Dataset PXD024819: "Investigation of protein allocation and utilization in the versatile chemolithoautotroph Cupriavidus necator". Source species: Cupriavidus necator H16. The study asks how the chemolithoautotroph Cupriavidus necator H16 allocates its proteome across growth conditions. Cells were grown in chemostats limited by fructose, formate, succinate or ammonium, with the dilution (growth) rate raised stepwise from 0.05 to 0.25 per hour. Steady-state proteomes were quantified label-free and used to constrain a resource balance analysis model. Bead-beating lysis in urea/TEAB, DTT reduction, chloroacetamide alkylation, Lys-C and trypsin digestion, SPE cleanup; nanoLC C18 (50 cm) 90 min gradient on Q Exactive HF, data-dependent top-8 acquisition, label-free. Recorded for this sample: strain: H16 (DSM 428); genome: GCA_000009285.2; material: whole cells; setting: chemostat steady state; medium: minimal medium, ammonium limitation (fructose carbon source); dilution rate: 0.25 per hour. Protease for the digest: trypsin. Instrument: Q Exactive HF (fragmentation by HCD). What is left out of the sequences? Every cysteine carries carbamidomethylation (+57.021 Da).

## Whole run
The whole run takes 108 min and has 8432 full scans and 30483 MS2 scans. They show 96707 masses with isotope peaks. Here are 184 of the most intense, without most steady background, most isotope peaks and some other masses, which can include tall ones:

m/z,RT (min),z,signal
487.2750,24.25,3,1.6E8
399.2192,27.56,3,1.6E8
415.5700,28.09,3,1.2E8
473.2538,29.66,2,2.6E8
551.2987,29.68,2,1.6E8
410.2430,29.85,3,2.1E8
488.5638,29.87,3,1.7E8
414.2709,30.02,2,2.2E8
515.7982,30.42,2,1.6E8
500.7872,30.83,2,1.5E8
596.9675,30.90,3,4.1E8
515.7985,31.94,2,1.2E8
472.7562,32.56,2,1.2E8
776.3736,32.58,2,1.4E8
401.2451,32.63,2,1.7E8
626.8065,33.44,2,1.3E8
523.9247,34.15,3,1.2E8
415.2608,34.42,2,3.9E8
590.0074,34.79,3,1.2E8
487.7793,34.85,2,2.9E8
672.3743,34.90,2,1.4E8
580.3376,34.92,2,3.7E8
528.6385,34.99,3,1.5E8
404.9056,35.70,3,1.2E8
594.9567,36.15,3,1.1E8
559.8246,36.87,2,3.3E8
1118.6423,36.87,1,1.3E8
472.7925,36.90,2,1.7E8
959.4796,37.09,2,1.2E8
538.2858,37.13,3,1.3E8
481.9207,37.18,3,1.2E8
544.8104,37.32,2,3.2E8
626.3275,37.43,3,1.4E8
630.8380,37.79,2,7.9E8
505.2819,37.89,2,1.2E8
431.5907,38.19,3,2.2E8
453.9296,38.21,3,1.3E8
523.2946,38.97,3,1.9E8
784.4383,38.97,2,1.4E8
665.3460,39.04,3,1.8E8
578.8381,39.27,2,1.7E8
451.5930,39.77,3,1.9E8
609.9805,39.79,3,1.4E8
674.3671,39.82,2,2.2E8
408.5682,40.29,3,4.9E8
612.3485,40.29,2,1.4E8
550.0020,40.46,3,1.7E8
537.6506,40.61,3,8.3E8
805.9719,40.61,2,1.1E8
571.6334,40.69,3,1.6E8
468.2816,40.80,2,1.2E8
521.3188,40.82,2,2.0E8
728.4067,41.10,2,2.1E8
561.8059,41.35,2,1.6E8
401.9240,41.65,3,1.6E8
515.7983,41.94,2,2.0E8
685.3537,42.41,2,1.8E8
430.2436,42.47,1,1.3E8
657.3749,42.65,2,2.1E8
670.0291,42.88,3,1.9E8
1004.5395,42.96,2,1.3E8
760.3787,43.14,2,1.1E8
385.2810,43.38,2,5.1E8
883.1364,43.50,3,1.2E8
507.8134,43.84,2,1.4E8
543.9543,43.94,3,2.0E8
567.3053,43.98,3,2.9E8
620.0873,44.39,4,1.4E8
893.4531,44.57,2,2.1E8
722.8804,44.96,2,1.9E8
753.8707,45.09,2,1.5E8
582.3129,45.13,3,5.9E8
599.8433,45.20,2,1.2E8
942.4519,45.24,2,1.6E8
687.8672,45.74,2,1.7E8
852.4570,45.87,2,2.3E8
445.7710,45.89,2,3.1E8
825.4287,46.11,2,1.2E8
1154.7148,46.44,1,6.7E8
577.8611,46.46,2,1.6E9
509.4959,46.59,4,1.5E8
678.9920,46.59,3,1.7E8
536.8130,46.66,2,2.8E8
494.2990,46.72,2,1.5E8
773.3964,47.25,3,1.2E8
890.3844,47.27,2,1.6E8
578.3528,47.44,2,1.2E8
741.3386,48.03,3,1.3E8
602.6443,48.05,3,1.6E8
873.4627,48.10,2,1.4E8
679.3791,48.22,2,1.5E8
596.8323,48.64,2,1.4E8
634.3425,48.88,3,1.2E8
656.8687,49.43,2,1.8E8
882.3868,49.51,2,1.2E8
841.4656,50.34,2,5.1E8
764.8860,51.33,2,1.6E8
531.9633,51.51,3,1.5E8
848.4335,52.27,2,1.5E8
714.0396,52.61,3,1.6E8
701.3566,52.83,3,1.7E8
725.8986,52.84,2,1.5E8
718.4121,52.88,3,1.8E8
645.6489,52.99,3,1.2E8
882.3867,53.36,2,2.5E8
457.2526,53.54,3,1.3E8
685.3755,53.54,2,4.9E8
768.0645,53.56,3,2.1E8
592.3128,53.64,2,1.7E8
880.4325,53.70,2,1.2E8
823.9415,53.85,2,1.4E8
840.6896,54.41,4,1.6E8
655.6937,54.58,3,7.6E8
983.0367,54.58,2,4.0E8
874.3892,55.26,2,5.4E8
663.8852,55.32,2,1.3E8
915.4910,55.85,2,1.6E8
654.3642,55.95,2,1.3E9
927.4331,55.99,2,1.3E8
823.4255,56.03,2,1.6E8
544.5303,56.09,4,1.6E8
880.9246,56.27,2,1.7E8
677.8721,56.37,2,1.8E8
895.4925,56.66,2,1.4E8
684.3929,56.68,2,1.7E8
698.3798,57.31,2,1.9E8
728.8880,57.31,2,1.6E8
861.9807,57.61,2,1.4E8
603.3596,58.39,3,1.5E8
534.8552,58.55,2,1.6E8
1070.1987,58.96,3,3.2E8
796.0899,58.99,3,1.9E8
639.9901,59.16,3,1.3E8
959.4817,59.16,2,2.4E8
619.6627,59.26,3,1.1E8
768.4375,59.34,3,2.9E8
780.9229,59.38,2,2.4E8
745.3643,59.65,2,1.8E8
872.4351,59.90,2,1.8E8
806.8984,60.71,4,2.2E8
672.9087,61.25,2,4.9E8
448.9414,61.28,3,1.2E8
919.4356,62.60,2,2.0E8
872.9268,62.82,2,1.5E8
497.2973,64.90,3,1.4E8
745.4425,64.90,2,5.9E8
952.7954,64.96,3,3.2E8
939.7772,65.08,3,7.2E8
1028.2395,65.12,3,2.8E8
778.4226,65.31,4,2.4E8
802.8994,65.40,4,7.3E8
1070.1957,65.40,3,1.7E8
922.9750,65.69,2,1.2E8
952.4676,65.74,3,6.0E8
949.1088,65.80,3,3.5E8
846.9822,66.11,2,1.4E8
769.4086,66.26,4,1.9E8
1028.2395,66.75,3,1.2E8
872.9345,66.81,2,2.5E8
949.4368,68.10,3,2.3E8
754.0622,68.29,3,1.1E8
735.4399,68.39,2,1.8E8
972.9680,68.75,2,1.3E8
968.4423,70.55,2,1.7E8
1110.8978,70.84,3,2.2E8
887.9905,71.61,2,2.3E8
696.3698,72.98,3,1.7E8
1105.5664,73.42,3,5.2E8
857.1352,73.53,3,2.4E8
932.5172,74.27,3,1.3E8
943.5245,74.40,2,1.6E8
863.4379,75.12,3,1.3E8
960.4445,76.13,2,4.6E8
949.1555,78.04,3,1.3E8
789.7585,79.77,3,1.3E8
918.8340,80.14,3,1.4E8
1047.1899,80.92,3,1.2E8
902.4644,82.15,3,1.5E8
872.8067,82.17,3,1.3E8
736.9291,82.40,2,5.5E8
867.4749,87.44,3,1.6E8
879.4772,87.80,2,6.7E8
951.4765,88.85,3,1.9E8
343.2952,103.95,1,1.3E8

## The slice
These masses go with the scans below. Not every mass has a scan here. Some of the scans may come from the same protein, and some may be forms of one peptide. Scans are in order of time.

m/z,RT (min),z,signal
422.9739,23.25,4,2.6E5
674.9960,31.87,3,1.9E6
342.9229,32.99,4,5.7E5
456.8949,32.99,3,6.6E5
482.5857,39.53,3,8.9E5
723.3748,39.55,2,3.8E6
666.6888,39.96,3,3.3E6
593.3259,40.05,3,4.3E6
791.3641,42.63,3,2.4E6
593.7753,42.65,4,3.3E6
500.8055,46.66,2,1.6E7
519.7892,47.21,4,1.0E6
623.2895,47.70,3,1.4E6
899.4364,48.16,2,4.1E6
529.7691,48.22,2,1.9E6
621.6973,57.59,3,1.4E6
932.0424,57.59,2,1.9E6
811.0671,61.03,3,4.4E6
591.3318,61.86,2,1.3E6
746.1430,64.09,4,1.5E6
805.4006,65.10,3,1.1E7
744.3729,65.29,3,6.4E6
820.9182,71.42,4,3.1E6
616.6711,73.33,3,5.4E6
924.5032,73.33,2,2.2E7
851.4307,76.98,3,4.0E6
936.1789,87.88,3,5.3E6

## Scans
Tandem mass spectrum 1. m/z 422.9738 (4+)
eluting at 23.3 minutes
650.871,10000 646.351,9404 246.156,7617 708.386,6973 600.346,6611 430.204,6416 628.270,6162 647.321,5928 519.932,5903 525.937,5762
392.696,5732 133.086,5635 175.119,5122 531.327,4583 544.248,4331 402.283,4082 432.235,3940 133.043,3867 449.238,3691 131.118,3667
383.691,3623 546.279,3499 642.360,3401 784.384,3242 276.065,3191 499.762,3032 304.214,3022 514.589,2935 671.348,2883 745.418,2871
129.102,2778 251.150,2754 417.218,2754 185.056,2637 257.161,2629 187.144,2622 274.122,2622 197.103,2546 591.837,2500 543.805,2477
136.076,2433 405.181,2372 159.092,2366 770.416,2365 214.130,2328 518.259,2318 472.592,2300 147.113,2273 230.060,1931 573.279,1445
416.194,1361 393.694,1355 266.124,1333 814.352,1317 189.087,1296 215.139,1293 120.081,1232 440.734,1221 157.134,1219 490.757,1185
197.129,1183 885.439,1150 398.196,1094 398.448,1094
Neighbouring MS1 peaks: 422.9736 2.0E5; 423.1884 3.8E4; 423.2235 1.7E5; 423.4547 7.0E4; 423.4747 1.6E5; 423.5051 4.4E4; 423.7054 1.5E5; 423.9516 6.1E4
Explained peaks:
- y1, 147.113
- y3, 402.283
- y4, 531.327
- y5, 646.351
- y6, 745.418
- y9++, 543.805
- y10++, 600.346
- y11++, 650.871
- y12++, 708.386
- y12+++, 472.592
- y13+++, 525.937
- b2, 274.122
- y1-H2O, 129.102
- y4-H2O++, 257.161
- y10-NH3++, 591.837
- y11-NH3++, 642.360
- immonium C(cam), 133.043
Possible peptides:
1) LCDTLRGQVDEVRK - firm

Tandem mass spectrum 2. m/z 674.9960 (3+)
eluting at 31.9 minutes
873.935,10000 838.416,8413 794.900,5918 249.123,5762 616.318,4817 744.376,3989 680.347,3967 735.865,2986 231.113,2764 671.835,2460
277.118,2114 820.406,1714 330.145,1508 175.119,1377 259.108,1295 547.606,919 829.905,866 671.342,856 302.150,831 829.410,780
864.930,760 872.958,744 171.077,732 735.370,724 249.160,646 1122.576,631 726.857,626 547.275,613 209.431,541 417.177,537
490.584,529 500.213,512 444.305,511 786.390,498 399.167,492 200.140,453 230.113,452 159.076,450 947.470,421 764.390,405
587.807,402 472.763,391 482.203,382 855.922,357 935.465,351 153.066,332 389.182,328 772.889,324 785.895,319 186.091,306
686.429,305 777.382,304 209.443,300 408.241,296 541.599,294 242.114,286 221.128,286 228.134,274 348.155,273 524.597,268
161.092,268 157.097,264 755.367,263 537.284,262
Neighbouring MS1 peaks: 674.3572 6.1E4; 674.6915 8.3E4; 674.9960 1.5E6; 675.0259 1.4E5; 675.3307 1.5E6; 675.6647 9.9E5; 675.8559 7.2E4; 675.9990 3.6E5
Explained peaks:
- y1, 175.119
- y3, 444.305
- y5, 686.429
- y6++, 408.241
- y7++, 472.763
- y8++, 537.284
- y9++, 587.807
- y10++, 616.318
- y11++, 680.347
- y12++, 744.376
- y13++, 794.900
- y14++, 838.416
- y15++, 873.935
- y16++, 947.470
- b2, 277.118
- b3, 348.155
- y11-H2O++, 671.342
- y11-NH3++, 671.835
- y12-H2O++, 735.370
- y12-NH3++, 735.865
- y13-H2O++, 785.895
- y13-NH3++, 786.390
- y14-H2O++, 829.410
- y14-NH3++, 829.905
- y15-H2O++, 864.930
- b2-H2O, 259.108
- b3-H2O, 330.145
- b4-H2O, 417.177
- a2, 249.123
- int(AS), 159.076
- int(TQ), 230.113
Possible peptides:
1) EFASTQQGTEEELELRR - firm

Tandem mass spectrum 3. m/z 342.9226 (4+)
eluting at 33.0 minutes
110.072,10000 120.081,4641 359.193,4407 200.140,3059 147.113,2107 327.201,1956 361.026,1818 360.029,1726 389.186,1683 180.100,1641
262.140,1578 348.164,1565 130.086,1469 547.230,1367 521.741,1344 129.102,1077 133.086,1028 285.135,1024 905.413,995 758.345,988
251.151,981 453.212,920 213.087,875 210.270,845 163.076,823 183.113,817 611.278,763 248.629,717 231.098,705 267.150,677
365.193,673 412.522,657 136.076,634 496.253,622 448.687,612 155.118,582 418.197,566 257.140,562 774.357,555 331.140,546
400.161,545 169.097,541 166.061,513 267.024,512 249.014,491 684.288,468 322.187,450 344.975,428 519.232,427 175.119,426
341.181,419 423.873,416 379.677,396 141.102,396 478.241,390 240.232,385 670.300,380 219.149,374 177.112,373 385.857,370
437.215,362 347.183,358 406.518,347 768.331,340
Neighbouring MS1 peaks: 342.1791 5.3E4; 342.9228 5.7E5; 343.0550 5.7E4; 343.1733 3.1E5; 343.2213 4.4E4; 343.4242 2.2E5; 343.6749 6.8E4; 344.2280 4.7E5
Explained peaks:
- y1, 147.113
- y2, 262.140
- y3, 359.193
- y3++, 180.100
- y4, 496.253
- y4++, 248.629
- y5, 611.278
- y6, 758.345
- y6++, 379.677
- y7, 905.413
- y7++, 453.212
- y8++, 521.741
- y8+++, 348.164
- y9+++, 385.857
- y10+++, 423.873
- b3, 327.201
- b7++, 437.215
- y1-H2O, 129.102
- y1-NH3, 130.086
- y3-H2O, 341.181
- y4-H2O, 478.241
- int(PD), 213.087
- int(LH), 251.151
- int(HF-CO), 257.140
- int(HF), 285.135
- int(NLH), 365.193
- int(FDH), 400.161
- int(HFFD), 547.230
- immonium H, 110.072
- immonium F, 120.081
Possible peptides:
1) VNLHFFDHPDK - firm

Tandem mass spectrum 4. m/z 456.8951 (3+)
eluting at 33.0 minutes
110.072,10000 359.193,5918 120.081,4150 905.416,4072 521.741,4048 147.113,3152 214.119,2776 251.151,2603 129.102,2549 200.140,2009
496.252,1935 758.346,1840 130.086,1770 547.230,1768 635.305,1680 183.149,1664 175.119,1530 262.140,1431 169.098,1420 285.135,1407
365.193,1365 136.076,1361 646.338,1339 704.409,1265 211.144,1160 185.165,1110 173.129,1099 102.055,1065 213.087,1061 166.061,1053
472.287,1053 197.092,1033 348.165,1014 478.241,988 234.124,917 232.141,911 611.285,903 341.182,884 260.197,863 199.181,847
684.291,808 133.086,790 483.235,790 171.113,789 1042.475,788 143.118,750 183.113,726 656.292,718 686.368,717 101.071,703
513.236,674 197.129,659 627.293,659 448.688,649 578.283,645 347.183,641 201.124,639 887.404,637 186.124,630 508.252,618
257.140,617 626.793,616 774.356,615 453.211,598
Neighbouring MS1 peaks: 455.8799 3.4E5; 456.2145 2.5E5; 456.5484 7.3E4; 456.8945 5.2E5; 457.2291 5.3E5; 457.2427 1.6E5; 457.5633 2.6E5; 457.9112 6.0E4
The same neutral mass as scan 3, at another charge and at about the same time. The peaks in common include that scan's y3, y4, y5, y6, y7, y7++, y8++ and y8+++.
Explained peaks:
- y1, 147.113
- y2, 262.140
- y3, 359.193
- y4, 496.252
- y5, 611.285
- y6, 758.346
- y7, 905.416
- y7++, 453.211
- y8, 1042.475
- y8++, 521.741
- y8+++, 348.165
- y9++, 578.283
- y10++, 635.305
- b2, 214.119
- y1-H2O, 129.102
- y1-NH3, 130.086
- y3-H2O, 341.182
- y4-H2O, 478.241
- y7-H2O, 887.404
- y10-NH3++, 626.793
- b2-NH3, 197.092
- a2, 186.124
- int(PD), 213.087
- int(LH), 251.151
- int(HF-CO), 257.140
- int(HF), 285.135
- int(NLH), 365.193
- int(HFFD), 547.230
- immonium H, 110.072
- immonium F, 120.081
- y10-NH3++ M+1, 627.293
Possible peptides:
1) VNLHFFDHPDK - firm

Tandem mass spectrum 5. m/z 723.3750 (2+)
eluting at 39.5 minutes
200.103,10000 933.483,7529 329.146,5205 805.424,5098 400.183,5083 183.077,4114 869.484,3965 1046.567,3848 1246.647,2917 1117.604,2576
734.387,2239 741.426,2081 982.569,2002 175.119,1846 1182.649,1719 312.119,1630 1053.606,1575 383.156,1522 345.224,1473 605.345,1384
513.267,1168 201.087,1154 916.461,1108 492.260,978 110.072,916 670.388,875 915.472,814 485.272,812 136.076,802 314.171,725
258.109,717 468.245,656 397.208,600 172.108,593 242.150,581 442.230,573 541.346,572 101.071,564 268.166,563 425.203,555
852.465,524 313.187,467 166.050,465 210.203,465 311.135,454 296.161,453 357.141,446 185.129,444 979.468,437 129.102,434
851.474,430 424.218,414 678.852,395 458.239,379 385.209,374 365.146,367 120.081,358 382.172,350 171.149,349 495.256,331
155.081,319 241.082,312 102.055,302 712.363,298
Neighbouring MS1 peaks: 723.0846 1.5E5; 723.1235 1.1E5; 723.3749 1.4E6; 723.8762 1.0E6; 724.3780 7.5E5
Explained peaks:
- y1, 175.119
- y3, 345.224
- y4, 492.260
- y5, 605.345
- y6, 734.387
- y7, 805.424
- y8, 933.483
- y9, 1046.567
- y10, 1117.604
- y11, 1246.647
- b2, 200.103
- b3, 329.146
- b4, 400.183
- b5, 513.267
- b7, 712.363
- y5-CH4SO, 541.346
- y6-CH4SO, 670.388
- y7-CH4SO, 741.426
- y8-CH4SO, 869.484
- y8-H2O, 915.472
- y8-NH3, 916.461
- y8-H2O++, 458.239
- y9-CH4SO, 982.569
- y10-CH4SO, 1053.606
- y11-CH4SO, 1182.649
- y12-H2O++, 678.852
- b2-NH3, 183.077
- b3-H2O, 311.135
- b3-NH3, 312.119
- b4-H2O, 382.172
- b4-NH3, 383.156
- b5-H2O, 495.256
- a2, 172.108
- a5, 485.272
- int(AI), 185.129
- int(EA), 201.087
- int(IQ), 242.150
- int(QE), 258.109
- int(EAI-H2O), 296.161
- int(AIQ), 313.187
- int(EAI), 314.171
- int(QEAI), 442.230
- immonium Q, 101.071
- immonium E, 102.055
Possible peptides:
1) AQEAIQAELM(ox)GIR - firm

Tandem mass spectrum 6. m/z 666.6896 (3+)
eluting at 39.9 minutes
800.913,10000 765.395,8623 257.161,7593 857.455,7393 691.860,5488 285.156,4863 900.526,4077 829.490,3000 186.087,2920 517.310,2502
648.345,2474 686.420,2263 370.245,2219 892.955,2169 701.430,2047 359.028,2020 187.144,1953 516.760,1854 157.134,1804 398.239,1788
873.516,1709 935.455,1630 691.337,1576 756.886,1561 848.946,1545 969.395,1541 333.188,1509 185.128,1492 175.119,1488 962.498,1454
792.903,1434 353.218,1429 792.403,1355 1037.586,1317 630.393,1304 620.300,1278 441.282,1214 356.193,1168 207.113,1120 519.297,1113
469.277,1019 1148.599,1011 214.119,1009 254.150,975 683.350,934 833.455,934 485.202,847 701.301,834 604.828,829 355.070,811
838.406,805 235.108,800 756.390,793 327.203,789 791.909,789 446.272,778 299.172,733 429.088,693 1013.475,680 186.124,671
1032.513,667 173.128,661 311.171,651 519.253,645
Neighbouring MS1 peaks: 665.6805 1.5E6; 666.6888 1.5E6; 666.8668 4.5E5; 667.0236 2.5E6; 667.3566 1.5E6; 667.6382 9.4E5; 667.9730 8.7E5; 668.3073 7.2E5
Explained peaks:
- y1, 175.119
- y3, 333.188
- y4, 446.272
- y5, 517.310
- y6, 630.393
- y7, 701.430
- y8, 829.490
- y9, 900.526
- y10, 1037.586
- y10++, 519.297
- y12++, 604.828
- y13++, 648.345
- y14++, 691.860
- y15++, 765.395
- y16++, 800.913
- y17++, 857.455
- b3, 186.087
- b4, 285.156
- b5, 398.239
- b6, 469.277
- y14-NH3++, 683.350
- y15-H2O++, 756.390
- y15-NH3++, 756.886
- y16-H2O++, 791.909
- y16-NH3++, 792.403
- y17-NH3++, 848.946
- a4, 257.161
- a5, 370.245
- a6, 441.282
- int(LA-CO), 157.134
- int(LA), 185.128
- int(FS-CO), 207.113
- int(GGV), 214.119
- int(FS), 235.108
- int(GGVL), 327.203
- y16-NH3++ M+1, 792.903
Possible peptides:
1) AGGVLAFSSGNHAQAIALSAR - firm
Likely also present: FM(ox)LHYNM(ox)PPFATGETGR, charge 3, m/z 667.64; its peaks: y5 519.253, y6 620.300, y7 691.337, y8 838.406, y9 935.455, b7 969.395, y10 1032.513

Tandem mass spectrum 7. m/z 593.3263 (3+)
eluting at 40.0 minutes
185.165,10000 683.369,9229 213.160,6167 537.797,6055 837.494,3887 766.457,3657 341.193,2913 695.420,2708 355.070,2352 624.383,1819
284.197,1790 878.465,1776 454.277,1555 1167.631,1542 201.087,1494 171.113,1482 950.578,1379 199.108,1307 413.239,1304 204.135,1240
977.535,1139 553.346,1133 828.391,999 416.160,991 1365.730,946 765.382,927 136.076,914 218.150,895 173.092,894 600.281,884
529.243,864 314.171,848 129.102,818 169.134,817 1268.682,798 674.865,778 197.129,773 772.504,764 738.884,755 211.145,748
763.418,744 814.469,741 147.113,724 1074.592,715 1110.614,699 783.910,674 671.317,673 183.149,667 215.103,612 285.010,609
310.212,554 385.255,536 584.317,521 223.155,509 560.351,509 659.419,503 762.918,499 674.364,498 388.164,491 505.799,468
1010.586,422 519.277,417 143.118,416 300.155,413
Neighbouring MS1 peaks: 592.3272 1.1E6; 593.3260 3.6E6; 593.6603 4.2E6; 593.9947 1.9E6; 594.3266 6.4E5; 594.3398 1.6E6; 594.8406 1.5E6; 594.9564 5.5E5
Explained peaks:
- y1, 147.113
- y2, 204.135
- y3, 341.193
- y4, 454.277
- y5, 553.346
- y6, 624.383
- y7, 695.420
- y8, 766.457
- y9, 837.494
- y10, 950.578
- y11, 1110.614
- y12, 1167.631
- y12++, 584.317
- y13, 1268.682
- y14, 1365.730
- y14++, 683.369
- b2, 213.160
- b3, 284.197
- b4, 413.239
- b8, 828.391
- y1-H2O, 129.102
- y14-H2O++, 674.364
- y15-H2O++, 738.884
- a2, 185.165
- int(VA-CO), 143.118
- int(VA), 171.113
- int(AE-CO), 173.092
- int(PT), 199.108
- int(AE), 201.087
- int(VAE), 300.155
- int(PTGC), 416.160
- int(PTGCL), 529.243
- int(PTGCLA), 600.281
- y14-H2O++ M+1, 674.865
Possible peptides:
1) IVAEPTGCLAAAAVLHGK - firm

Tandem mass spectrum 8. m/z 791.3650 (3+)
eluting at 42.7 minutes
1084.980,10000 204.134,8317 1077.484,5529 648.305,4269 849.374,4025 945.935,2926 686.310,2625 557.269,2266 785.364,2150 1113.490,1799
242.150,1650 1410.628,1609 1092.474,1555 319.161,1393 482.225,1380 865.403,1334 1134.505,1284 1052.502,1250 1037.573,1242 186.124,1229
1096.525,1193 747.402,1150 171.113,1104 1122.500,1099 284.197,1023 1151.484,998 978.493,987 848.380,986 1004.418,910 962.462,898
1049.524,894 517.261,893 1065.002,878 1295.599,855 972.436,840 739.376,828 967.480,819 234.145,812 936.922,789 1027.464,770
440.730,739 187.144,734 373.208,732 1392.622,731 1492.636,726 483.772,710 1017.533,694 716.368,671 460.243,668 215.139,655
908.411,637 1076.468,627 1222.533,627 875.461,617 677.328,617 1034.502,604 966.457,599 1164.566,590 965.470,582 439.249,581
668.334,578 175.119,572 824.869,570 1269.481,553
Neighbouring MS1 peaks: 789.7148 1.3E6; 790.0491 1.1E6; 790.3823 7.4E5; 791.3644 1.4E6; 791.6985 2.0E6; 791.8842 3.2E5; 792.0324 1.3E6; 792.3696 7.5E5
Explained peaks:
- y2, 204.134
- y3, 319.161
- y4, 482.225
- y7++, 440.730
- y9, 1052.502
- y11, 1295.599
- y11++, 648.305
- y12, 1410.628
- y15++, 908.411
- b5, 557.269
- b6, 686.310
- b7, 849.374
- b8, 962.462
- b9, 1077.484
- b10, 1134.505
- b13, 1492.636
- b14++, 824.869
- b16++, 945.935
- b17++, 1027.464
- b18++, 1084.980
- b19++, 1113.490
- y2-H2O, 186.124
- y12-H2O, 1392.622
- b16-H2O++, 936.922
- b18-NH3++, 1076.468
- precursor-H2O+++, 785.364
Possible peptides:
1) REGVDEYIDGWGDRIEYDGK - firm
Likely also present: VALM(ox)ASSEGGMDIEEVAAHSPEK, charge 3, m/z 792.04; its peaks: b2 171.113, b3 284.197, y3 373.208, y4 460.243, y6 668.334, y7 739.376, y9 967.480, y10 1096.525

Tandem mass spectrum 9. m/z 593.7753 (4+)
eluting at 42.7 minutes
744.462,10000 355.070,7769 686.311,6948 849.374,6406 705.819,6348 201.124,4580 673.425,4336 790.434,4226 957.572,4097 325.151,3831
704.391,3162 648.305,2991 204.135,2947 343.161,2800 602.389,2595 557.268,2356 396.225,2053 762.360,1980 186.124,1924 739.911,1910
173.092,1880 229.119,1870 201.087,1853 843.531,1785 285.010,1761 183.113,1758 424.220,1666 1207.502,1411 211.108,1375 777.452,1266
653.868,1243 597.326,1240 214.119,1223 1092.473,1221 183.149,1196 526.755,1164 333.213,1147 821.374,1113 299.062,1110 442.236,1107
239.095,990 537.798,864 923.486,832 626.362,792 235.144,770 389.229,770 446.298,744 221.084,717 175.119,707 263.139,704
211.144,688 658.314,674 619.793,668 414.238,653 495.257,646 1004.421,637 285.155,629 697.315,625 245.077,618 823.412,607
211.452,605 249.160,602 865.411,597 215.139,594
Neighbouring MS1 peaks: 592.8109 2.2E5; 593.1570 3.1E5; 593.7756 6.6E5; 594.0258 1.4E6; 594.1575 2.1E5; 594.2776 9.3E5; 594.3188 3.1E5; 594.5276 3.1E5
Same neutral mass as scan 8, in a different charge state and at about the same time. Shared peaks include that scan's b5, b6, b7, y2 and y11++.
Explained peaks:
- y2, 204.135
- y9++, 526.755
- y10++, 619.793
- y11++, 648.305
- y12++, 705.819
- y13++, 762.360
- b4, 442.236
- b5, 557.268
- b6, 686.311
- b7, 849.374
- y2-H2O, 186.124
- a6, 658.314
- a7, 821.374
Possible peptides:
1) REGVDEYIDGWGDRIEYDGK - good

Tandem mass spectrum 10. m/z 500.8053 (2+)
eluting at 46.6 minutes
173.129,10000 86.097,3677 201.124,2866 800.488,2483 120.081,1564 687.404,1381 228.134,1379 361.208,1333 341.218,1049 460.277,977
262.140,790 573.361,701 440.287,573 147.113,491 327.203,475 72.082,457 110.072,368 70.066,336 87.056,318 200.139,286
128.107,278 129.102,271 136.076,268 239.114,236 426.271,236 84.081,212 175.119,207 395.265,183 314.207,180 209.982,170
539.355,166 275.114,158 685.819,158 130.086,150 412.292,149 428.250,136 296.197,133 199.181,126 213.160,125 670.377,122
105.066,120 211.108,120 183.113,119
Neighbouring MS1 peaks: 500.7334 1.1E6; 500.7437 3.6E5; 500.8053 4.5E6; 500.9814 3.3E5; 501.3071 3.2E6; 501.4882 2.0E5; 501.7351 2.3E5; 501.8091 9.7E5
Explained peaks:
- y1, 147.113
- y2, 262.140
- y3, 361.208
- y4, 460.277
- y5, 573.361
- y6, 687.404
- y7, 800.488
- b2, 201.124
- b3, 314.207
- b4, 428.250
- y1-H2O, 129.102
- y1-NH3, 130.086
- y6-NH3, 670.377
- b2-H2O, 183.113
- b3-H2O, 296.197
- a2, 173.129
- int(LN-CO), 200.139
- int(IV), 213.160
- int(LN), 228.134
- int(NIV), 327.203
- int(ILN), 341.218
- int(NIVV), 426.271
- int(LNIV), 440.287
- immonium V, 72.082
- immonium K-NH3, 84.081
- immonium L/I, 86.097
- immonium N, 87.056
Possible peptides:
1) SILNIVVDK - firm

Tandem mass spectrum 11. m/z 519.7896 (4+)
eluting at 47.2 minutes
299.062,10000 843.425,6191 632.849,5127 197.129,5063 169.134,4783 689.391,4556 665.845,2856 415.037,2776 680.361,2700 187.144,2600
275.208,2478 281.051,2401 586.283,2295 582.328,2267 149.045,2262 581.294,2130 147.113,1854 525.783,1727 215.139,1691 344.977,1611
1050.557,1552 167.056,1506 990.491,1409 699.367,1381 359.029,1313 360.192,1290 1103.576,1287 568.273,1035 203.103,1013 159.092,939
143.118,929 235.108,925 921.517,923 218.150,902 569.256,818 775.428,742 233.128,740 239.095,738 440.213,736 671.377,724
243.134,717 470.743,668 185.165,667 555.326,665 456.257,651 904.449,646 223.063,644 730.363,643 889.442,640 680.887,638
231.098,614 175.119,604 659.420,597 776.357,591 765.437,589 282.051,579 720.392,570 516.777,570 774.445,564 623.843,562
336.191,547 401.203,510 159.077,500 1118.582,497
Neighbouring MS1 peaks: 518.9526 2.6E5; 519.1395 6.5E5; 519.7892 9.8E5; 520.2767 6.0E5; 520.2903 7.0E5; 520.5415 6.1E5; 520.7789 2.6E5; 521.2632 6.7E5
Explained peaks:
- y1, 147.113
- y2, 275.208
- y5, 659.420
- y6, 774.445
- y7, 921.517
- y8, 1050.557
- y8++, 525.783
- y9++, 582.328
- y10++, 632.849
- y11++, 689.391
- b2, 159.077
- b4, 401.203
- b6, 586.283
- b7, 699.367
- y8-H2O++, 516.777
- y10-H2O++, 623.843
- y13-H2O++, 765.437
- b6-H2O, 568.273
- b6-NH3, 569.256
- a7, 671.377
Possible peptides:
1) TGIEQGILTIEFDRIDKK - firm

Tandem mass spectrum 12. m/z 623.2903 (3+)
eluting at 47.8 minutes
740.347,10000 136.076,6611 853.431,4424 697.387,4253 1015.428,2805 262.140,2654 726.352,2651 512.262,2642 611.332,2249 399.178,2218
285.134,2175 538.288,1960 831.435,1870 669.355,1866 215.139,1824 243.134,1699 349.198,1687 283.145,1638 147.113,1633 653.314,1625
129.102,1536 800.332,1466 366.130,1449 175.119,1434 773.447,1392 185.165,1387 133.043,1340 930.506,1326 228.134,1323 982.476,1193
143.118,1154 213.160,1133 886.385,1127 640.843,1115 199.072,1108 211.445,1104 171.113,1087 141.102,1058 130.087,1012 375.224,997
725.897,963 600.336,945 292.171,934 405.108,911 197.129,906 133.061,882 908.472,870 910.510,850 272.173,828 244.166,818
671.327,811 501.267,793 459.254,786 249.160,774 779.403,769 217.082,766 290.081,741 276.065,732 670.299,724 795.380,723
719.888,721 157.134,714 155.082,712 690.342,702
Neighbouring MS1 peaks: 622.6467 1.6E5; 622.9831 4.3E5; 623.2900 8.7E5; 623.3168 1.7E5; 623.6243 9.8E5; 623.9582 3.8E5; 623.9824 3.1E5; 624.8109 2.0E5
Explained peaks:
- y1, 147.113
- y2, 262.140
- y3, 375.224
- y4, 538.288
- y5, 653.314
- y6, 740.347
- y7, 853.431
- y8, 982.476
- b2, 285.134
- b3, 399.178
- b4, 512.262
- b5, 611.332
- b6, 726.352
- b7, 886.385
- b8, 1015.428
- y1-H2O, 129.102
- y1-NH3, 130.087
- int(LV-CO), 185.165
- int(LV), 213.160
- int(EI-CO), 215.139
- int(NL), 228.134
- int(EI), 243.134
- int(DC), 276.065
- int(CE), 290.081
- int(SDY), 366.130
- int(DCE), 405.108
- immonium C(cam), 133.043
- immonium Y, 136.076
Possible peptides:
1) FHNLVDCEISDYLDK - firm

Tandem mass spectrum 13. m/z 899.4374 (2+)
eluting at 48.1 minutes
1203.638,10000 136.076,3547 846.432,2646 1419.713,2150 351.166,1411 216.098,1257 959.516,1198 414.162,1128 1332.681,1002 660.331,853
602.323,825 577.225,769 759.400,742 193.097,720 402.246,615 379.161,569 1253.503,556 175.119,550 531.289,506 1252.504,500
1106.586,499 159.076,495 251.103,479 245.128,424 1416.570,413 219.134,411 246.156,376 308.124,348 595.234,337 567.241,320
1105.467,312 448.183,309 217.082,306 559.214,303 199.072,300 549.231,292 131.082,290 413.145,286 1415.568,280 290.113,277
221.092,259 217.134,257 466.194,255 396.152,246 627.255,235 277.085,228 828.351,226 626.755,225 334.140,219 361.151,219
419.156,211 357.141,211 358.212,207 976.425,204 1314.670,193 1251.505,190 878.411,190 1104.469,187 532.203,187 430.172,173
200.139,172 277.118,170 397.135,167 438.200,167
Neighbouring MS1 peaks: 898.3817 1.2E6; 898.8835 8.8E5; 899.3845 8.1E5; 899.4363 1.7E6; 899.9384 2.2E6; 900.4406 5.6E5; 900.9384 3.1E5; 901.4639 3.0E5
Explained peaks:
- y1, 175.119
- y2, 246.156
- y4, 402.246
- y5, 531.289
- y6, 660.331
- y7, 759.400
- y8, 846.432
- y9, 959.516
- y10, 1106.586
- y11, 1203.638
- y11++, 602.323
- y12, 1332.681
- y13, 1419.713
- b2, 159.076
- b3, 216.098
- b4, 379.161
- b5, 466.194
- b6, 595.234
- y12-H2O, 1314.670
- b4-H2O, 361.151
- b5-H2O, 448.183
- b6-H2O, 577.225
- a2, 131.082
- a4, 351.166
- a5, 438.200
- a6, 567.241
- int(GY-CO), 193.097
- int(SE-H2O), 199.072
- int(SE), 217.082
- int(PF-CO), 217.134
- int(GY), 221.092
- int(PF), 245.128
- int(YS), 251.103
- int(GYS-H2O), 290.113
- int(GYS), 308.124
- int(PFL), 358.212
- immonium Y, 136.076
Possible peptides:
1) SAGYSEPFLSVEEGVAR - firm

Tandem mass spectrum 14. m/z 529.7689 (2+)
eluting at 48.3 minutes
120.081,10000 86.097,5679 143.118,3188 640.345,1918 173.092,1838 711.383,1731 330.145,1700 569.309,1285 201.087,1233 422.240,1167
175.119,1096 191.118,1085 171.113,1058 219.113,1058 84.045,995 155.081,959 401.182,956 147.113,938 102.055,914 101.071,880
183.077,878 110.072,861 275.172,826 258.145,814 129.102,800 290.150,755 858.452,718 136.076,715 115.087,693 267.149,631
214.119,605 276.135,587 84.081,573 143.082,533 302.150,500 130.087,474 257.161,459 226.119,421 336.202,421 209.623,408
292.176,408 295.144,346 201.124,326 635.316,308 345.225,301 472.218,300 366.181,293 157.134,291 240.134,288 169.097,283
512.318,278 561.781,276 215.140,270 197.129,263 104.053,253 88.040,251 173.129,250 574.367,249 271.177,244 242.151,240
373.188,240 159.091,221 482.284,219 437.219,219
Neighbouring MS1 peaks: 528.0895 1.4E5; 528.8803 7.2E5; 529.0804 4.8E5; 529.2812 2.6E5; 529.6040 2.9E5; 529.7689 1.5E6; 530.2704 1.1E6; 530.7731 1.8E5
Explained peaks:
- y1, 147.113
- y2, 275.172
- y3, 422.240
- y4, 569.309
- y5, 640.345
- y6, 711.383
- y7, 858.452
- b2, 201.087
- y1-H2O, 129.102
- y1-NH3, 130.087
- y2-H2O, 257.161
- y2-NH3, 258.145
- b2-H2O, 183.077
- b3-H2O, 330.145
- b4-H2O, 401.182
- b5-H2O, 472.218
- a1, 102.055
- a2, 173.092
- int(AA-CO), 115.087
- int(AA), 143.082
- int(AF-CO), 191.118
- int(AF), 219.113
- int(FF-CO), 267.149
- int(FQ), 276.135
- int(AFA), 290.150
- int(FF), 295.144
- int(AFF), 366.181
- int(FAAF), 437.219
- immonium E-H2O, 84.045
- immonium K-NH3, 84.081
- immonium Q, 101.071
- immonium F, 120.081
Possible peptides:
1) EAFAAFFQK - firm

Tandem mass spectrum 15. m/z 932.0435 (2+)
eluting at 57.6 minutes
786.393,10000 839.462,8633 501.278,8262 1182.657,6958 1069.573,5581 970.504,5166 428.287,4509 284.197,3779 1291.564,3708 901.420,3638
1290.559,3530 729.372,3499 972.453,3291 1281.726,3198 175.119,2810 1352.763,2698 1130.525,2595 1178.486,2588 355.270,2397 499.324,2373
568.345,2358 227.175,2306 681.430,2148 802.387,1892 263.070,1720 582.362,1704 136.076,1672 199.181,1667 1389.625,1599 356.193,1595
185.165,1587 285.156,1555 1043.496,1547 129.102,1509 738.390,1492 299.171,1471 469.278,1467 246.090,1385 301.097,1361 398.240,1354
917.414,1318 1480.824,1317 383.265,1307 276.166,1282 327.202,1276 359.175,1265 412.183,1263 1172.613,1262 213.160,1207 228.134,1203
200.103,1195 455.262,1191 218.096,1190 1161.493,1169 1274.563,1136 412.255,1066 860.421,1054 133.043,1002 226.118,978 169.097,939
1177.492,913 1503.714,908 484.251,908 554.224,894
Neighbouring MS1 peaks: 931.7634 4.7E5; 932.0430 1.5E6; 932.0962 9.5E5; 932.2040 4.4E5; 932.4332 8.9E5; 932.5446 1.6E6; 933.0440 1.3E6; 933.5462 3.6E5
Explained peaks:
- y4, 428.287
- y5, 499.324
- y8, 839.462
- y9, 970.504
- y10, 1069.573
- y11, 1182.657
- y12, 1281.726
- y13, 1352.763
- y14, 1480.824
- b2, 227.175
- b3, 284.197
- b4, 383.265
- b6, 582.362
- b7, 681.430
- y1-H2O, 129.102
- a2, 199.181
- a4, 355.270
- int(GVQ), 285.156
- int(VQA), 299.171
- int(GVQA), 356.193
- int(LGVQ), 398.240
- int(PQDA), 412.183
- int(QAVI), 412.255
Possible peptides:
1) LLGVQAVIVMPQDAPAIK - firm
Likely also present: NMITGAAQM(ox)DGAILVCSAADGPMPQTR, charge 3, m/z 931.43; its peaks: y1 175.119, b2 246.090, y2 276.166, b3 359.175, y4 501.278, y6 729.372, y7 786.393, y8 901.420, y9 972.453, y10 1043.496, y11 1130.525, b12 1177.492, y12 1290.559, y13 1389.625

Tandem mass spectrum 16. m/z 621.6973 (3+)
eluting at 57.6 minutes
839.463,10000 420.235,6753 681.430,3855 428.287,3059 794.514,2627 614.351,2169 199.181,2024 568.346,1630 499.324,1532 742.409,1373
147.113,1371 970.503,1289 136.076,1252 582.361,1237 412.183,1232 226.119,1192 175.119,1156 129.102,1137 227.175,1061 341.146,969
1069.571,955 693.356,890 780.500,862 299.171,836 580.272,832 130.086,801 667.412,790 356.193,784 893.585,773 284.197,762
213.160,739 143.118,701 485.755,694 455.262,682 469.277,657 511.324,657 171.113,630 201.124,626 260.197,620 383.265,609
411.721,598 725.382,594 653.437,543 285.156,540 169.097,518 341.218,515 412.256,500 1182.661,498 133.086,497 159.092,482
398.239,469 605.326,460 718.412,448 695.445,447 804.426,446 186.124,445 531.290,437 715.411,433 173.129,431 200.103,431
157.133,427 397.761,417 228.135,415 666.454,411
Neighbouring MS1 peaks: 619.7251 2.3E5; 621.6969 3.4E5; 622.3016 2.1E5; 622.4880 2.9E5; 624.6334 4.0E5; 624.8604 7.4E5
The same neutral mass as scan 15, in a different charge state and at about the same time. The peaks in common include that scan's b6, b7, y4, y5, y8, y9, y10 and y11.
Explained peaks:
- y1, 147.113
- y2, 260.197
- y4, 428.287
- y5, 499.324
- y6, 614.351
- y7, 742.409
- y8, 839.463
- y8++, 420.235
- y9, 970.503
- y9++, 485.755
- y10, 1069.571
- y11, 1182.661
- b2, 227.175
- b3, 284.197
- b4, 383.265
- b5, 511.324
- b6, 582.361
- b7, 681.430
- b8, 794.514
- b9, 893.585
- y1-H2O, 129.102
- y1-NH3, 130.086
- y7-NH3, 725.382
- y8-NH3++, 411.721
- a2, 199.181
- a7, 653.437
- int(LG-CO), 143.118
- int(AP), 169.097
- int(LG), 171.113
- int(QA), 200.103
- int(VI), 213.160
- int(PQ), 226.119
- int(VQ), 228.135
- int(GVQ), 285.156
- int(VQA), 299.171
- int(PQD), 341.146
- int(GVQA), 356.193
- int(LGVQ), 398.239
- int(PQDA), 412.183
- int(QAVI), 412.256
- int(PQDAPA), 580.272
Possible peptides:
1) LLGVQAVIVMPQDAPAIK - firm

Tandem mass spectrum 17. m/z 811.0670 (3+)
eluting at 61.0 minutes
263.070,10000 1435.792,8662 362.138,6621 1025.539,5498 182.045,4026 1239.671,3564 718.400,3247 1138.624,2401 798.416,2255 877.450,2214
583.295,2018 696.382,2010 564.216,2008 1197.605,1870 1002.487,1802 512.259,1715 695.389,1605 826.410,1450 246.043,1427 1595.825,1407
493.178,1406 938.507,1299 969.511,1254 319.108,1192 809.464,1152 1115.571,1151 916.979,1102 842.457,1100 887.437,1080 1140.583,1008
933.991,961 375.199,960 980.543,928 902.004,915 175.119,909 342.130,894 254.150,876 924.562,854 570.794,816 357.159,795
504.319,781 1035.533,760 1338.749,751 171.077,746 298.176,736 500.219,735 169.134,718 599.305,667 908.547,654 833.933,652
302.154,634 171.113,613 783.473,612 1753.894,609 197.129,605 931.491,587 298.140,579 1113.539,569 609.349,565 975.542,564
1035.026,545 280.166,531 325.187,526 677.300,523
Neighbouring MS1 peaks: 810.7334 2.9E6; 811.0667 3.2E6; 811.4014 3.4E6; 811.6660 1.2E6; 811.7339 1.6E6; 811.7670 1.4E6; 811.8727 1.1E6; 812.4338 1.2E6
Explained peaks:
- y1, 175.119
- y3, 375.199
- y4, 512.259
- y5, 583.295
- y6, 696.382
- y7, 809.464
- y8, 938.507
- y9, 1025.539
- y10, 1138.624
- y11, 1239.671
- y12, 1338.749
- y13, 1435.792
- y13++, 718.400
- y14, 1595.825
- y14++, 798.416
- y15++, 833.933
- y16, 1753.894
- y16++, 877.450
- y17++, 933.991
- y18++, 969.511
- y19++, 1035.026
- b2, 263.070
- b3, 362.138
- b4, 493.178
- b5, 564.216
- b6, 677.300
- b3-CH4SO, 298.140
- b5-CH4SO, 500.219
- int(PV-CO), 169.134
- int(PV), 197.129
- int(PVT-H2O), 280.166
- int(PVT), 298.176
- int(VMA), 302.154
- int(SAC), 319.108
- int(CPV), 357.159
- y19++ M+1, 1035.533
Possible peptides:
1) DM(ox)VMAISACPVTISEILAHAER at M+1 - firm

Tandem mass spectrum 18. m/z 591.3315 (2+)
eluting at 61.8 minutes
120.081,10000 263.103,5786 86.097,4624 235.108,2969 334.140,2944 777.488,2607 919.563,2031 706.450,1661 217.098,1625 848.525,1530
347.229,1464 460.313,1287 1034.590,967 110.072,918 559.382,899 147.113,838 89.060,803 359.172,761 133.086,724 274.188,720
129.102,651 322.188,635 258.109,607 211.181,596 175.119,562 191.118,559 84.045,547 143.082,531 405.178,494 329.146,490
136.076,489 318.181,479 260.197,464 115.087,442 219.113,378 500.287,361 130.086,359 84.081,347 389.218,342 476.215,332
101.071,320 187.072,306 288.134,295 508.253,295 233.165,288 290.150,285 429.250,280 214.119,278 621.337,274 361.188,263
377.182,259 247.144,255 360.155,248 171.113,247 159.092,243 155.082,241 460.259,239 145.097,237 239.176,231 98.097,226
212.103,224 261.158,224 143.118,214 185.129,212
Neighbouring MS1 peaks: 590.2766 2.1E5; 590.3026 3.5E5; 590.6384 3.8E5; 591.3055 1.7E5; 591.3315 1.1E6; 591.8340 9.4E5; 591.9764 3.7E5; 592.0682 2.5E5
Explained peaks:
- y1, 147.113
- y2, 260.197
- y3, 347.229
- y4, 460.313
- y5, 559.382
- y6, 706.450
- y7, 777.488
- y8, 848.525
- y9, 919.563
- y10, 1034.590
- b2, 263.103
- b3, 334.140
- b4, 405.178
- b5, 476.215
- y1-H2O, 129.102
- y1-NH3, 130.086
- a2, 235.108
- a4, 377.182
- int(AA-CO), 115.087
- int(AA), 143.082
- int(DA), 187.072
- int(AF-CO), 191.118
- int(AAA), 214.119
- int(AF), 219.113
- int(FV), 247.144
- int(DAA), 258.109
- int(AAF), 290.150
- int(AFV), 318.181
- int(DAAA), 329.146
- int(AAAF), 361.188
- int(AAFV), 389.218
- immonium K-NH3, 84.081
- immonium L/I, 86.097
- immonium F, 120.081
Possible peptides:
1) FDAAAFVLSLK - firm

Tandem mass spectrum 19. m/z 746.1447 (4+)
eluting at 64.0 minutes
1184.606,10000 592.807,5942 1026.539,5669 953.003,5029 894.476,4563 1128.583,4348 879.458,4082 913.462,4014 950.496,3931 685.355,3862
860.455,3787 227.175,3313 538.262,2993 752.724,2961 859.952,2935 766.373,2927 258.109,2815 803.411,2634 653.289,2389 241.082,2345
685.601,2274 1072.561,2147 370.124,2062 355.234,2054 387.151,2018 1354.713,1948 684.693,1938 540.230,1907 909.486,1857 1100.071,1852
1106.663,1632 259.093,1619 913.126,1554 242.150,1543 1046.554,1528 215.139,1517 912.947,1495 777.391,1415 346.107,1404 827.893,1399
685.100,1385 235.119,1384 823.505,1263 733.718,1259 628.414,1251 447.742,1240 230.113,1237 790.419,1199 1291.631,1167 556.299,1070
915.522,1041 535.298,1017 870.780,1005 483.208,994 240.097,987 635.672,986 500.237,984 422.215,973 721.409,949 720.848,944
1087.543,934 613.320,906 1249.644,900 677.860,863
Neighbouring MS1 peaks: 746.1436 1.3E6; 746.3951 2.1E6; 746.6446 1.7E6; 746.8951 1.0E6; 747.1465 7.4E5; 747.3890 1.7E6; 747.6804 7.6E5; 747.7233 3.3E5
Explained peaks:
- y4, 538.262
- y5, 653.289
- y6, 766.373
- y7, 879.458
- y8, 950.496
- y9, 1087.543
- y10, 1184.606
- y10++, 592.807
- y12, 1354.713
- y12++, 677.860
- y14++, 803.411
- y15++, 859.952
- y16++, 909.486
- y17++, 953.003
- y17+++, 635.672
- y18++, 1026.539
- y18+++, 684.693
- y19++, 1100.071
- y19+++, 733.718
- y20++, 1128.583
- y20+++, 752.724
- y21+++, 790.419
- y22++, 1249.644
- b2, 227.175
- b3, 355.234
- b5, 613.320
- b8-NH3, 913.462
- int(QE-CO), 230.113
- int(PH), 235.119
- int(QE-H2O), 240.097
- int(EE-H2O), 241.082
- int(IQ), 242.150
- int(QE), 258.109
- int(EE), 259.093
- int(QEE), 387.151
- int(INHG), 422.215
- int(IQEE), 500.237
- y15++ M+1, 860.455
Possible peptides:
1) LIQEELGFFSVINHGIPHALIDESFR - firm

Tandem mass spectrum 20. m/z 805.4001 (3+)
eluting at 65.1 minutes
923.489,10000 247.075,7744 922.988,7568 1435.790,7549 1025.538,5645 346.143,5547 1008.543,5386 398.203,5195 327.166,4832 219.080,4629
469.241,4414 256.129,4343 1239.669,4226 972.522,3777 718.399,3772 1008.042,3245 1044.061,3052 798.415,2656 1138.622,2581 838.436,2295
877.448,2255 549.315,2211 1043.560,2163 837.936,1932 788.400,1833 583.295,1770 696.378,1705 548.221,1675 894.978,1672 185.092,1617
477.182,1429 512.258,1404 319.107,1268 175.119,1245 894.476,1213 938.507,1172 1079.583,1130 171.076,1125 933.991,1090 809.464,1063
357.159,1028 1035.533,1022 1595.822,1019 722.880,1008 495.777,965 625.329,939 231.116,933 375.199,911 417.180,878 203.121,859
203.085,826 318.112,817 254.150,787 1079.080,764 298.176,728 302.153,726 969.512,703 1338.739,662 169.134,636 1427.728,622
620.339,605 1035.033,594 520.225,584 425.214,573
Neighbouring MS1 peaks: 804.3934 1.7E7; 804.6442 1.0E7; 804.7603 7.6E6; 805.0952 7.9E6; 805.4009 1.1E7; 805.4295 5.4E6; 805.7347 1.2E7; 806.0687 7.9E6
Explained peaks:
- y1, 175.119
- y3, 375.199
- y4, 512.258
- y5, 583.295
- y6, 696.378
- y7, 809.464
- y8, 938.507
- y9, 1025.538
- y10, 1138.622
- y11, 1239.669
- y11++, 620.339
- y12, 1338.739
- y13, 1435.790
- y13++, 718.399
- y14, 1595.822
- y14++, 798.415
- y16++, 877.448
- y17++, 933.991
- y18++, 969.512
- y19++, 1035.033
- b2, 247.075
- b3, 346.143
- b4, 477.182
- b5, 548.221
- a2, 219.080
- a5, 520.225
- int(MA), 203.085
- int(MV-CO), 203.121
- int(MV), 231.116
- int(PVT), 298.176
- int(VMA), 302.153
- int(SAC), 319.107
- int(CPV), 357.159
- y19++ M+1, 1035.533
Possible peptides:
1) DMVMAISACPVTISEILAHAER - firm

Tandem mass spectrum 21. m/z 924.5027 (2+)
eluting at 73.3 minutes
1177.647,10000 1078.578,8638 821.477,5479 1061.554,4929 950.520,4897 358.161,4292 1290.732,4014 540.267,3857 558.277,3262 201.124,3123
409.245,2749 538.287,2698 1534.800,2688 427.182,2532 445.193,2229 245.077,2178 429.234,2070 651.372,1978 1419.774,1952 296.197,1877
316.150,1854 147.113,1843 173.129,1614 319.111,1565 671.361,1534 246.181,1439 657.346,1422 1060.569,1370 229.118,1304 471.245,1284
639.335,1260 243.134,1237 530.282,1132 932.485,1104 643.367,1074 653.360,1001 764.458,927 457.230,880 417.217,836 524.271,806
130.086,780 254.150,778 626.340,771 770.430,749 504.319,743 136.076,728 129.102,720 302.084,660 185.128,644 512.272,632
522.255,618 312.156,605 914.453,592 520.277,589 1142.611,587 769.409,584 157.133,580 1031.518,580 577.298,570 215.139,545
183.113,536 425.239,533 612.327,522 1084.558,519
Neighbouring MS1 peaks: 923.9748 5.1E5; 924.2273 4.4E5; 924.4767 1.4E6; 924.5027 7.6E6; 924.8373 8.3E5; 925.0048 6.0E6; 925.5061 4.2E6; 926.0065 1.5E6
Explained peaks:
- y1, 147.113
- y2, 246.181
- y3, 409.245
- y4, 538.287
- y5, 651.372
- y6, 764.458
- y7, 821.477
- y8, 950.520
- y9, 1078.578
- y10, 1177.647
- y11, 1290.732
- y12, 1419.774
- y13, 1534.800
- b2, 201.124
- b4, 429.234
- b5, 558.277
- b6, 671.361
- b7, 770.430
- b10, 1084.558
- y1-H2O, 129.102
- y1-NH3, 130.086
- y4-H2O, 520.277
- y9-H2O, 1060.569
- y9-NH3, 1061.554
- b2-H2O, 183.113
- b3-H2O, 296.197
- b5-H2O, 540.267
- a2, 173.129
- a5, 530.282
- a6, 643.367
- int(EL-CO), 215.139
- int(LD), 229.118
- int(EL), 243.134
- int(DE), 245.077
- int(SLD), 316.150
- int(LDE), 358.161
- int(SLDE), 445.193
- int(DELV), 457.230
- int(LDEL), 471.245
- immonium Y, 136.076
Possible peptides:
1) LSLDELVQEGLLEYVK - firm

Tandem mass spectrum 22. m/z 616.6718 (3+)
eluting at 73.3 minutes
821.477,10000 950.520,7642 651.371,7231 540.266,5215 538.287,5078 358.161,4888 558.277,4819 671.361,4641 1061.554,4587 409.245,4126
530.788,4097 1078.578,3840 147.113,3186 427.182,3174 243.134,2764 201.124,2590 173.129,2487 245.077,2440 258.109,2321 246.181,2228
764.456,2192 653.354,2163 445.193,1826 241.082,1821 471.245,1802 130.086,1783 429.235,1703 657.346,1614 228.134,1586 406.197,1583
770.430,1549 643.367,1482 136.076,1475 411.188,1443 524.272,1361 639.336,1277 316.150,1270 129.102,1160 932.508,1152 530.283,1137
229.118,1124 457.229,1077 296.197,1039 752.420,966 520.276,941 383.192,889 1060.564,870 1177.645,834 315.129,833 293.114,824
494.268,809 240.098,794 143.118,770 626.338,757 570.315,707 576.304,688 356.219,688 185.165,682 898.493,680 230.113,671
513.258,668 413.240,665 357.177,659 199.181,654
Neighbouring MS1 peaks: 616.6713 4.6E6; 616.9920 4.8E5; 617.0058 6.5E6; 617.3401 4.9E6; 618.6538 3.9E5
The same neutral mass as scan 21, in a different charge state and at about the same time. Recurring here: scan 21's y3, y4, y5, y6, y7, y8, y9 and y10.
Explained peaks:
- y1, 147.113
- y2, 246.181
- y3, 409.245
- y4, 538.287
- y5, 651.371
- y6, 764.456
- y7, 821.477
- y8, 950.520
- y9, 1078.578
- y10, 1177.645
- b2, 201.124
- b4, 429.235
- b5, 558.277
- b6, 671.361
- b7, 770.430
- b8, 898.493
- y1-H2O, 129.102
- y1-NH3, 130.086
- y4-H2O, 520.276
- y8-H2O, 932.508
- y9-H2O, 1060.564
- y9-NH3, 1061.554
- y9-H2O++, 530.788
- b3-H2O, 296.197
- b5-H2O, 540.266
- b6-H2O, 653.354
- b7-H2O, 752.420
- a2, 173.129
- a5, 530.283
- a6, 643.367
- int(VQ), 228.134
- int(LD), 229.118
- int(QE-CO), 230.113
- int(QE-H2O), 240.098
- int(EL), 243.134
- int(DE), 245.077
- int(QE), 258.109
- int(EY), 293.114
- int(QEG), 315.129
- int(SLD), 316.150
- int(LLE), 356.219
- int(VQE), 357.177
- int(LDE), 358.161
- int(LEY), 406.197
- int(EGLL), 413.240
- int(SLDE), 445.193
- int(DELV), 457.229
- int(LDEL), 471.245
- immonium Y, 136.076
Possible peptides:
1) LSLDELVQEGLLEYVK - firm

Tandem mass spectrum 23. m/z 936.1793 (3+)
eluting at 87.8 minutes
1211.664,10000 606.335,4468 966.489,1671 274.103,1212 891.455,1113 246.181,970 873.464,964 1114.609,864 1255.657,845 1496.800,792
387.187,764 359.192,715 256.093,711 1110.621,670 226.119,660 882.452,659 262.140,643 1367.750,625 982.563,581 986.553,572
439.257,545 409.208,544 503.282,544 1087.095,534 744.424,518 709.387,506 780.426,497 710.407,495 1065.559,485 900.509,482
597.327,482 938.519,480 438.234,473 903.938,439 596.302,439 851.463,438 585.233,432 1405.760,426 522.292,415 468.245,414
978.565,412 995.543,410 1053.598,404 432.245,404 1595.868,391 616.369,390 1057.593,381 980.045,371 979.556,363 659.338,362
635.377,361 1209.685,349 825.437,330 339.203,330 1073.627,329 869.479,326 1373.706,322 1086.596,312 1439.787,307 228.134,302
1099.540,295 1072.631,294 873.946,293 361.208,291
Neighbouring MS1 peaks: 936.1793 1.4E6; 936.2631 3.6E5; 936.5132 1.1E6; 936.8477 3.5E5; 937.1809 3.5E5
Explained peaks:
- y2, 246.181
- y3, 361.208
- y4, 432.245
- y5, 503.282
- y6, 616.369
- y7, 744.424
- y8, 873.464
- y9, 986.553
- y10, 1057.593
- y11, 1114.609
- y12, 1211.664
- y12++, 606.335
- y14, 1367.750
- b3, 274.103
- b4, 387.187
- b6, 597.327
- b7, 710.407
- b8, 825.437
- b9, 938.519
- b10, 995.543
- b12, 1255.657
- b14, 1439.787
- b15, 1496.800
- b16, 1595.868
- b3-H2O, 256.093
- a4, 359.192
- int(PGA), 226.119
- int(AGV), 228.134
- int(PGAL), 339.203
- int(DLPI), 439.257
- int(PGALE), 468.245
- int(PGALEQ), 596.302
Possible peptides:
1) GTDLPILDLGPYLAGVPGALEQLAADVK - firm

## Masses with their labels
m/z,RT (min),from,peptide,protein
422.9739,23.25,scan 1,LCDTLRGQVDEVRK,rpoD
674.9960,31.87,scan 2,EFASTQQGTEEELELRR,rpoD
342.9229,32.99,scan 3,VNLHFFDHPDK,hldD
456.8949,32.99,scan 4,VNLHFFDHPDK,hldD
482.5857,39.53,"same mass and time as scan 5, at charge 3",AQEAIQAELM(ox)GIR,rpoD
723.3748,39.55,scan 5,AQEAIQAELM(ox)GIR,rpoD
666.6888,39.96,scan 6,AGGVLAFSSGNHAQAIALSAR,tdcB
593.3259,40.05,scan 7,IVAEPTGCLAAAAVLHGK,tdcB
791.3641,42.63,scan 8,REGVDEYIDGWGDRIEYDGK,lptA
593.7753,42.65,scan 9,REGVDEYIDGWGDRIEYDGK,lptA
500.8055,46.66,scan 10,SILNIVVDK,rpoD
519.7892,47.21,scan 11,TGIEQGILTIEFDRIDKK,Enoyl-CoA hydratase (Q0KEF7)
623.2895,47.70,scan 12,FHNLVDCEISDYLDK,hldD
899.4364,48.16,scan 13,SAGYSEPFLSVEEGVAR,hldD
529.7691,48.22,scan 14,EAFAAFFQK,Enoyl-CoA hydratase (Q0KEF7)
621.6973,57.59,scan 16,LLGVQAVIVMPQDAPAIK,tdcB
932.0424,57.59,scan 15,LLGVQAVIVMPQDAPAIK,tdcB
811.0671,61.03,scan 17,DM(ox)VMAISACPVTISEILAHAER at M+1,rpoD
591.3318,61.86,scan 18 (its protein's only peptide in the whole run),FDAAAFVLSLK,SCP2 domain-containing protein (Q0KEH4) (rests on one peptide)
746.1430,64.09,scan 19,LIQEELGFFSVINHGIPHALIDESFR,"Putative dioxygenase, 2OG-Fe(II) oxygenase superfamily (Q0K056)"
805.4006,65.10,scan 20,DMVMAISACPVTISEILAHAER,rpoD
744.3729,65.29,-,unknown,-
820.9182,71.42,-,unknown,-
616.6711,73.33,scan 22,LSLDELVQEGLLEYVK,hldD
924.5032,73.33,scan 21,LSLDELVQEGLLEYVK,hldD
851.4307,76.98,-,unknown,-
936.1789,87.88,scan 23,GTDLPILDLGPYLAGVPGALEQLAADVK,"Putative dioxygenase, 2OG-Fe(II) oxygenase superfamily (Q0K056)"

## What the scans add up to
- Scans 1, 2, 5, 10, 17 and 20: 5 peptides of RNA polymerase sigma factor RpoD (rpoD, A0AAE5ZF55). These scans cover residues 216-232, 359-380, 484-496, 505-518 and 522-530 of its 850 residues.
- Scans 3, 4, 12, 13, 21 and 22: 4 peptides of ADP-L-glycero-D-manno-heptose-6-epimerase (hldD, Q0KDH0). These scans cover residues 40-54, 224-234, 268-283 and 305-321 of its 331 residues.
- Scans 6, 7, 15 and 16: 3 peptides of Threo-3-hydroxy-L-aspartate ammonia-lyase (tdcB, Q0K3S3). These scans cover residues 72-110 and 276-293 of its 321 residues.
- Scans 11 and 14: 2 peptides of Enoyl-CoA hydratase (H16_A0464, Q0KEF7). These scans cover residues 5-22 and 241-249 of its 258 residues.
- Scans 19 and 23: 2 peptides of Putative dioxygenase, 2OG-Fe(II) oxygenase superfamily (H16_B1836, Q0K056). These scans cover residues 28-81 of its 366 residues.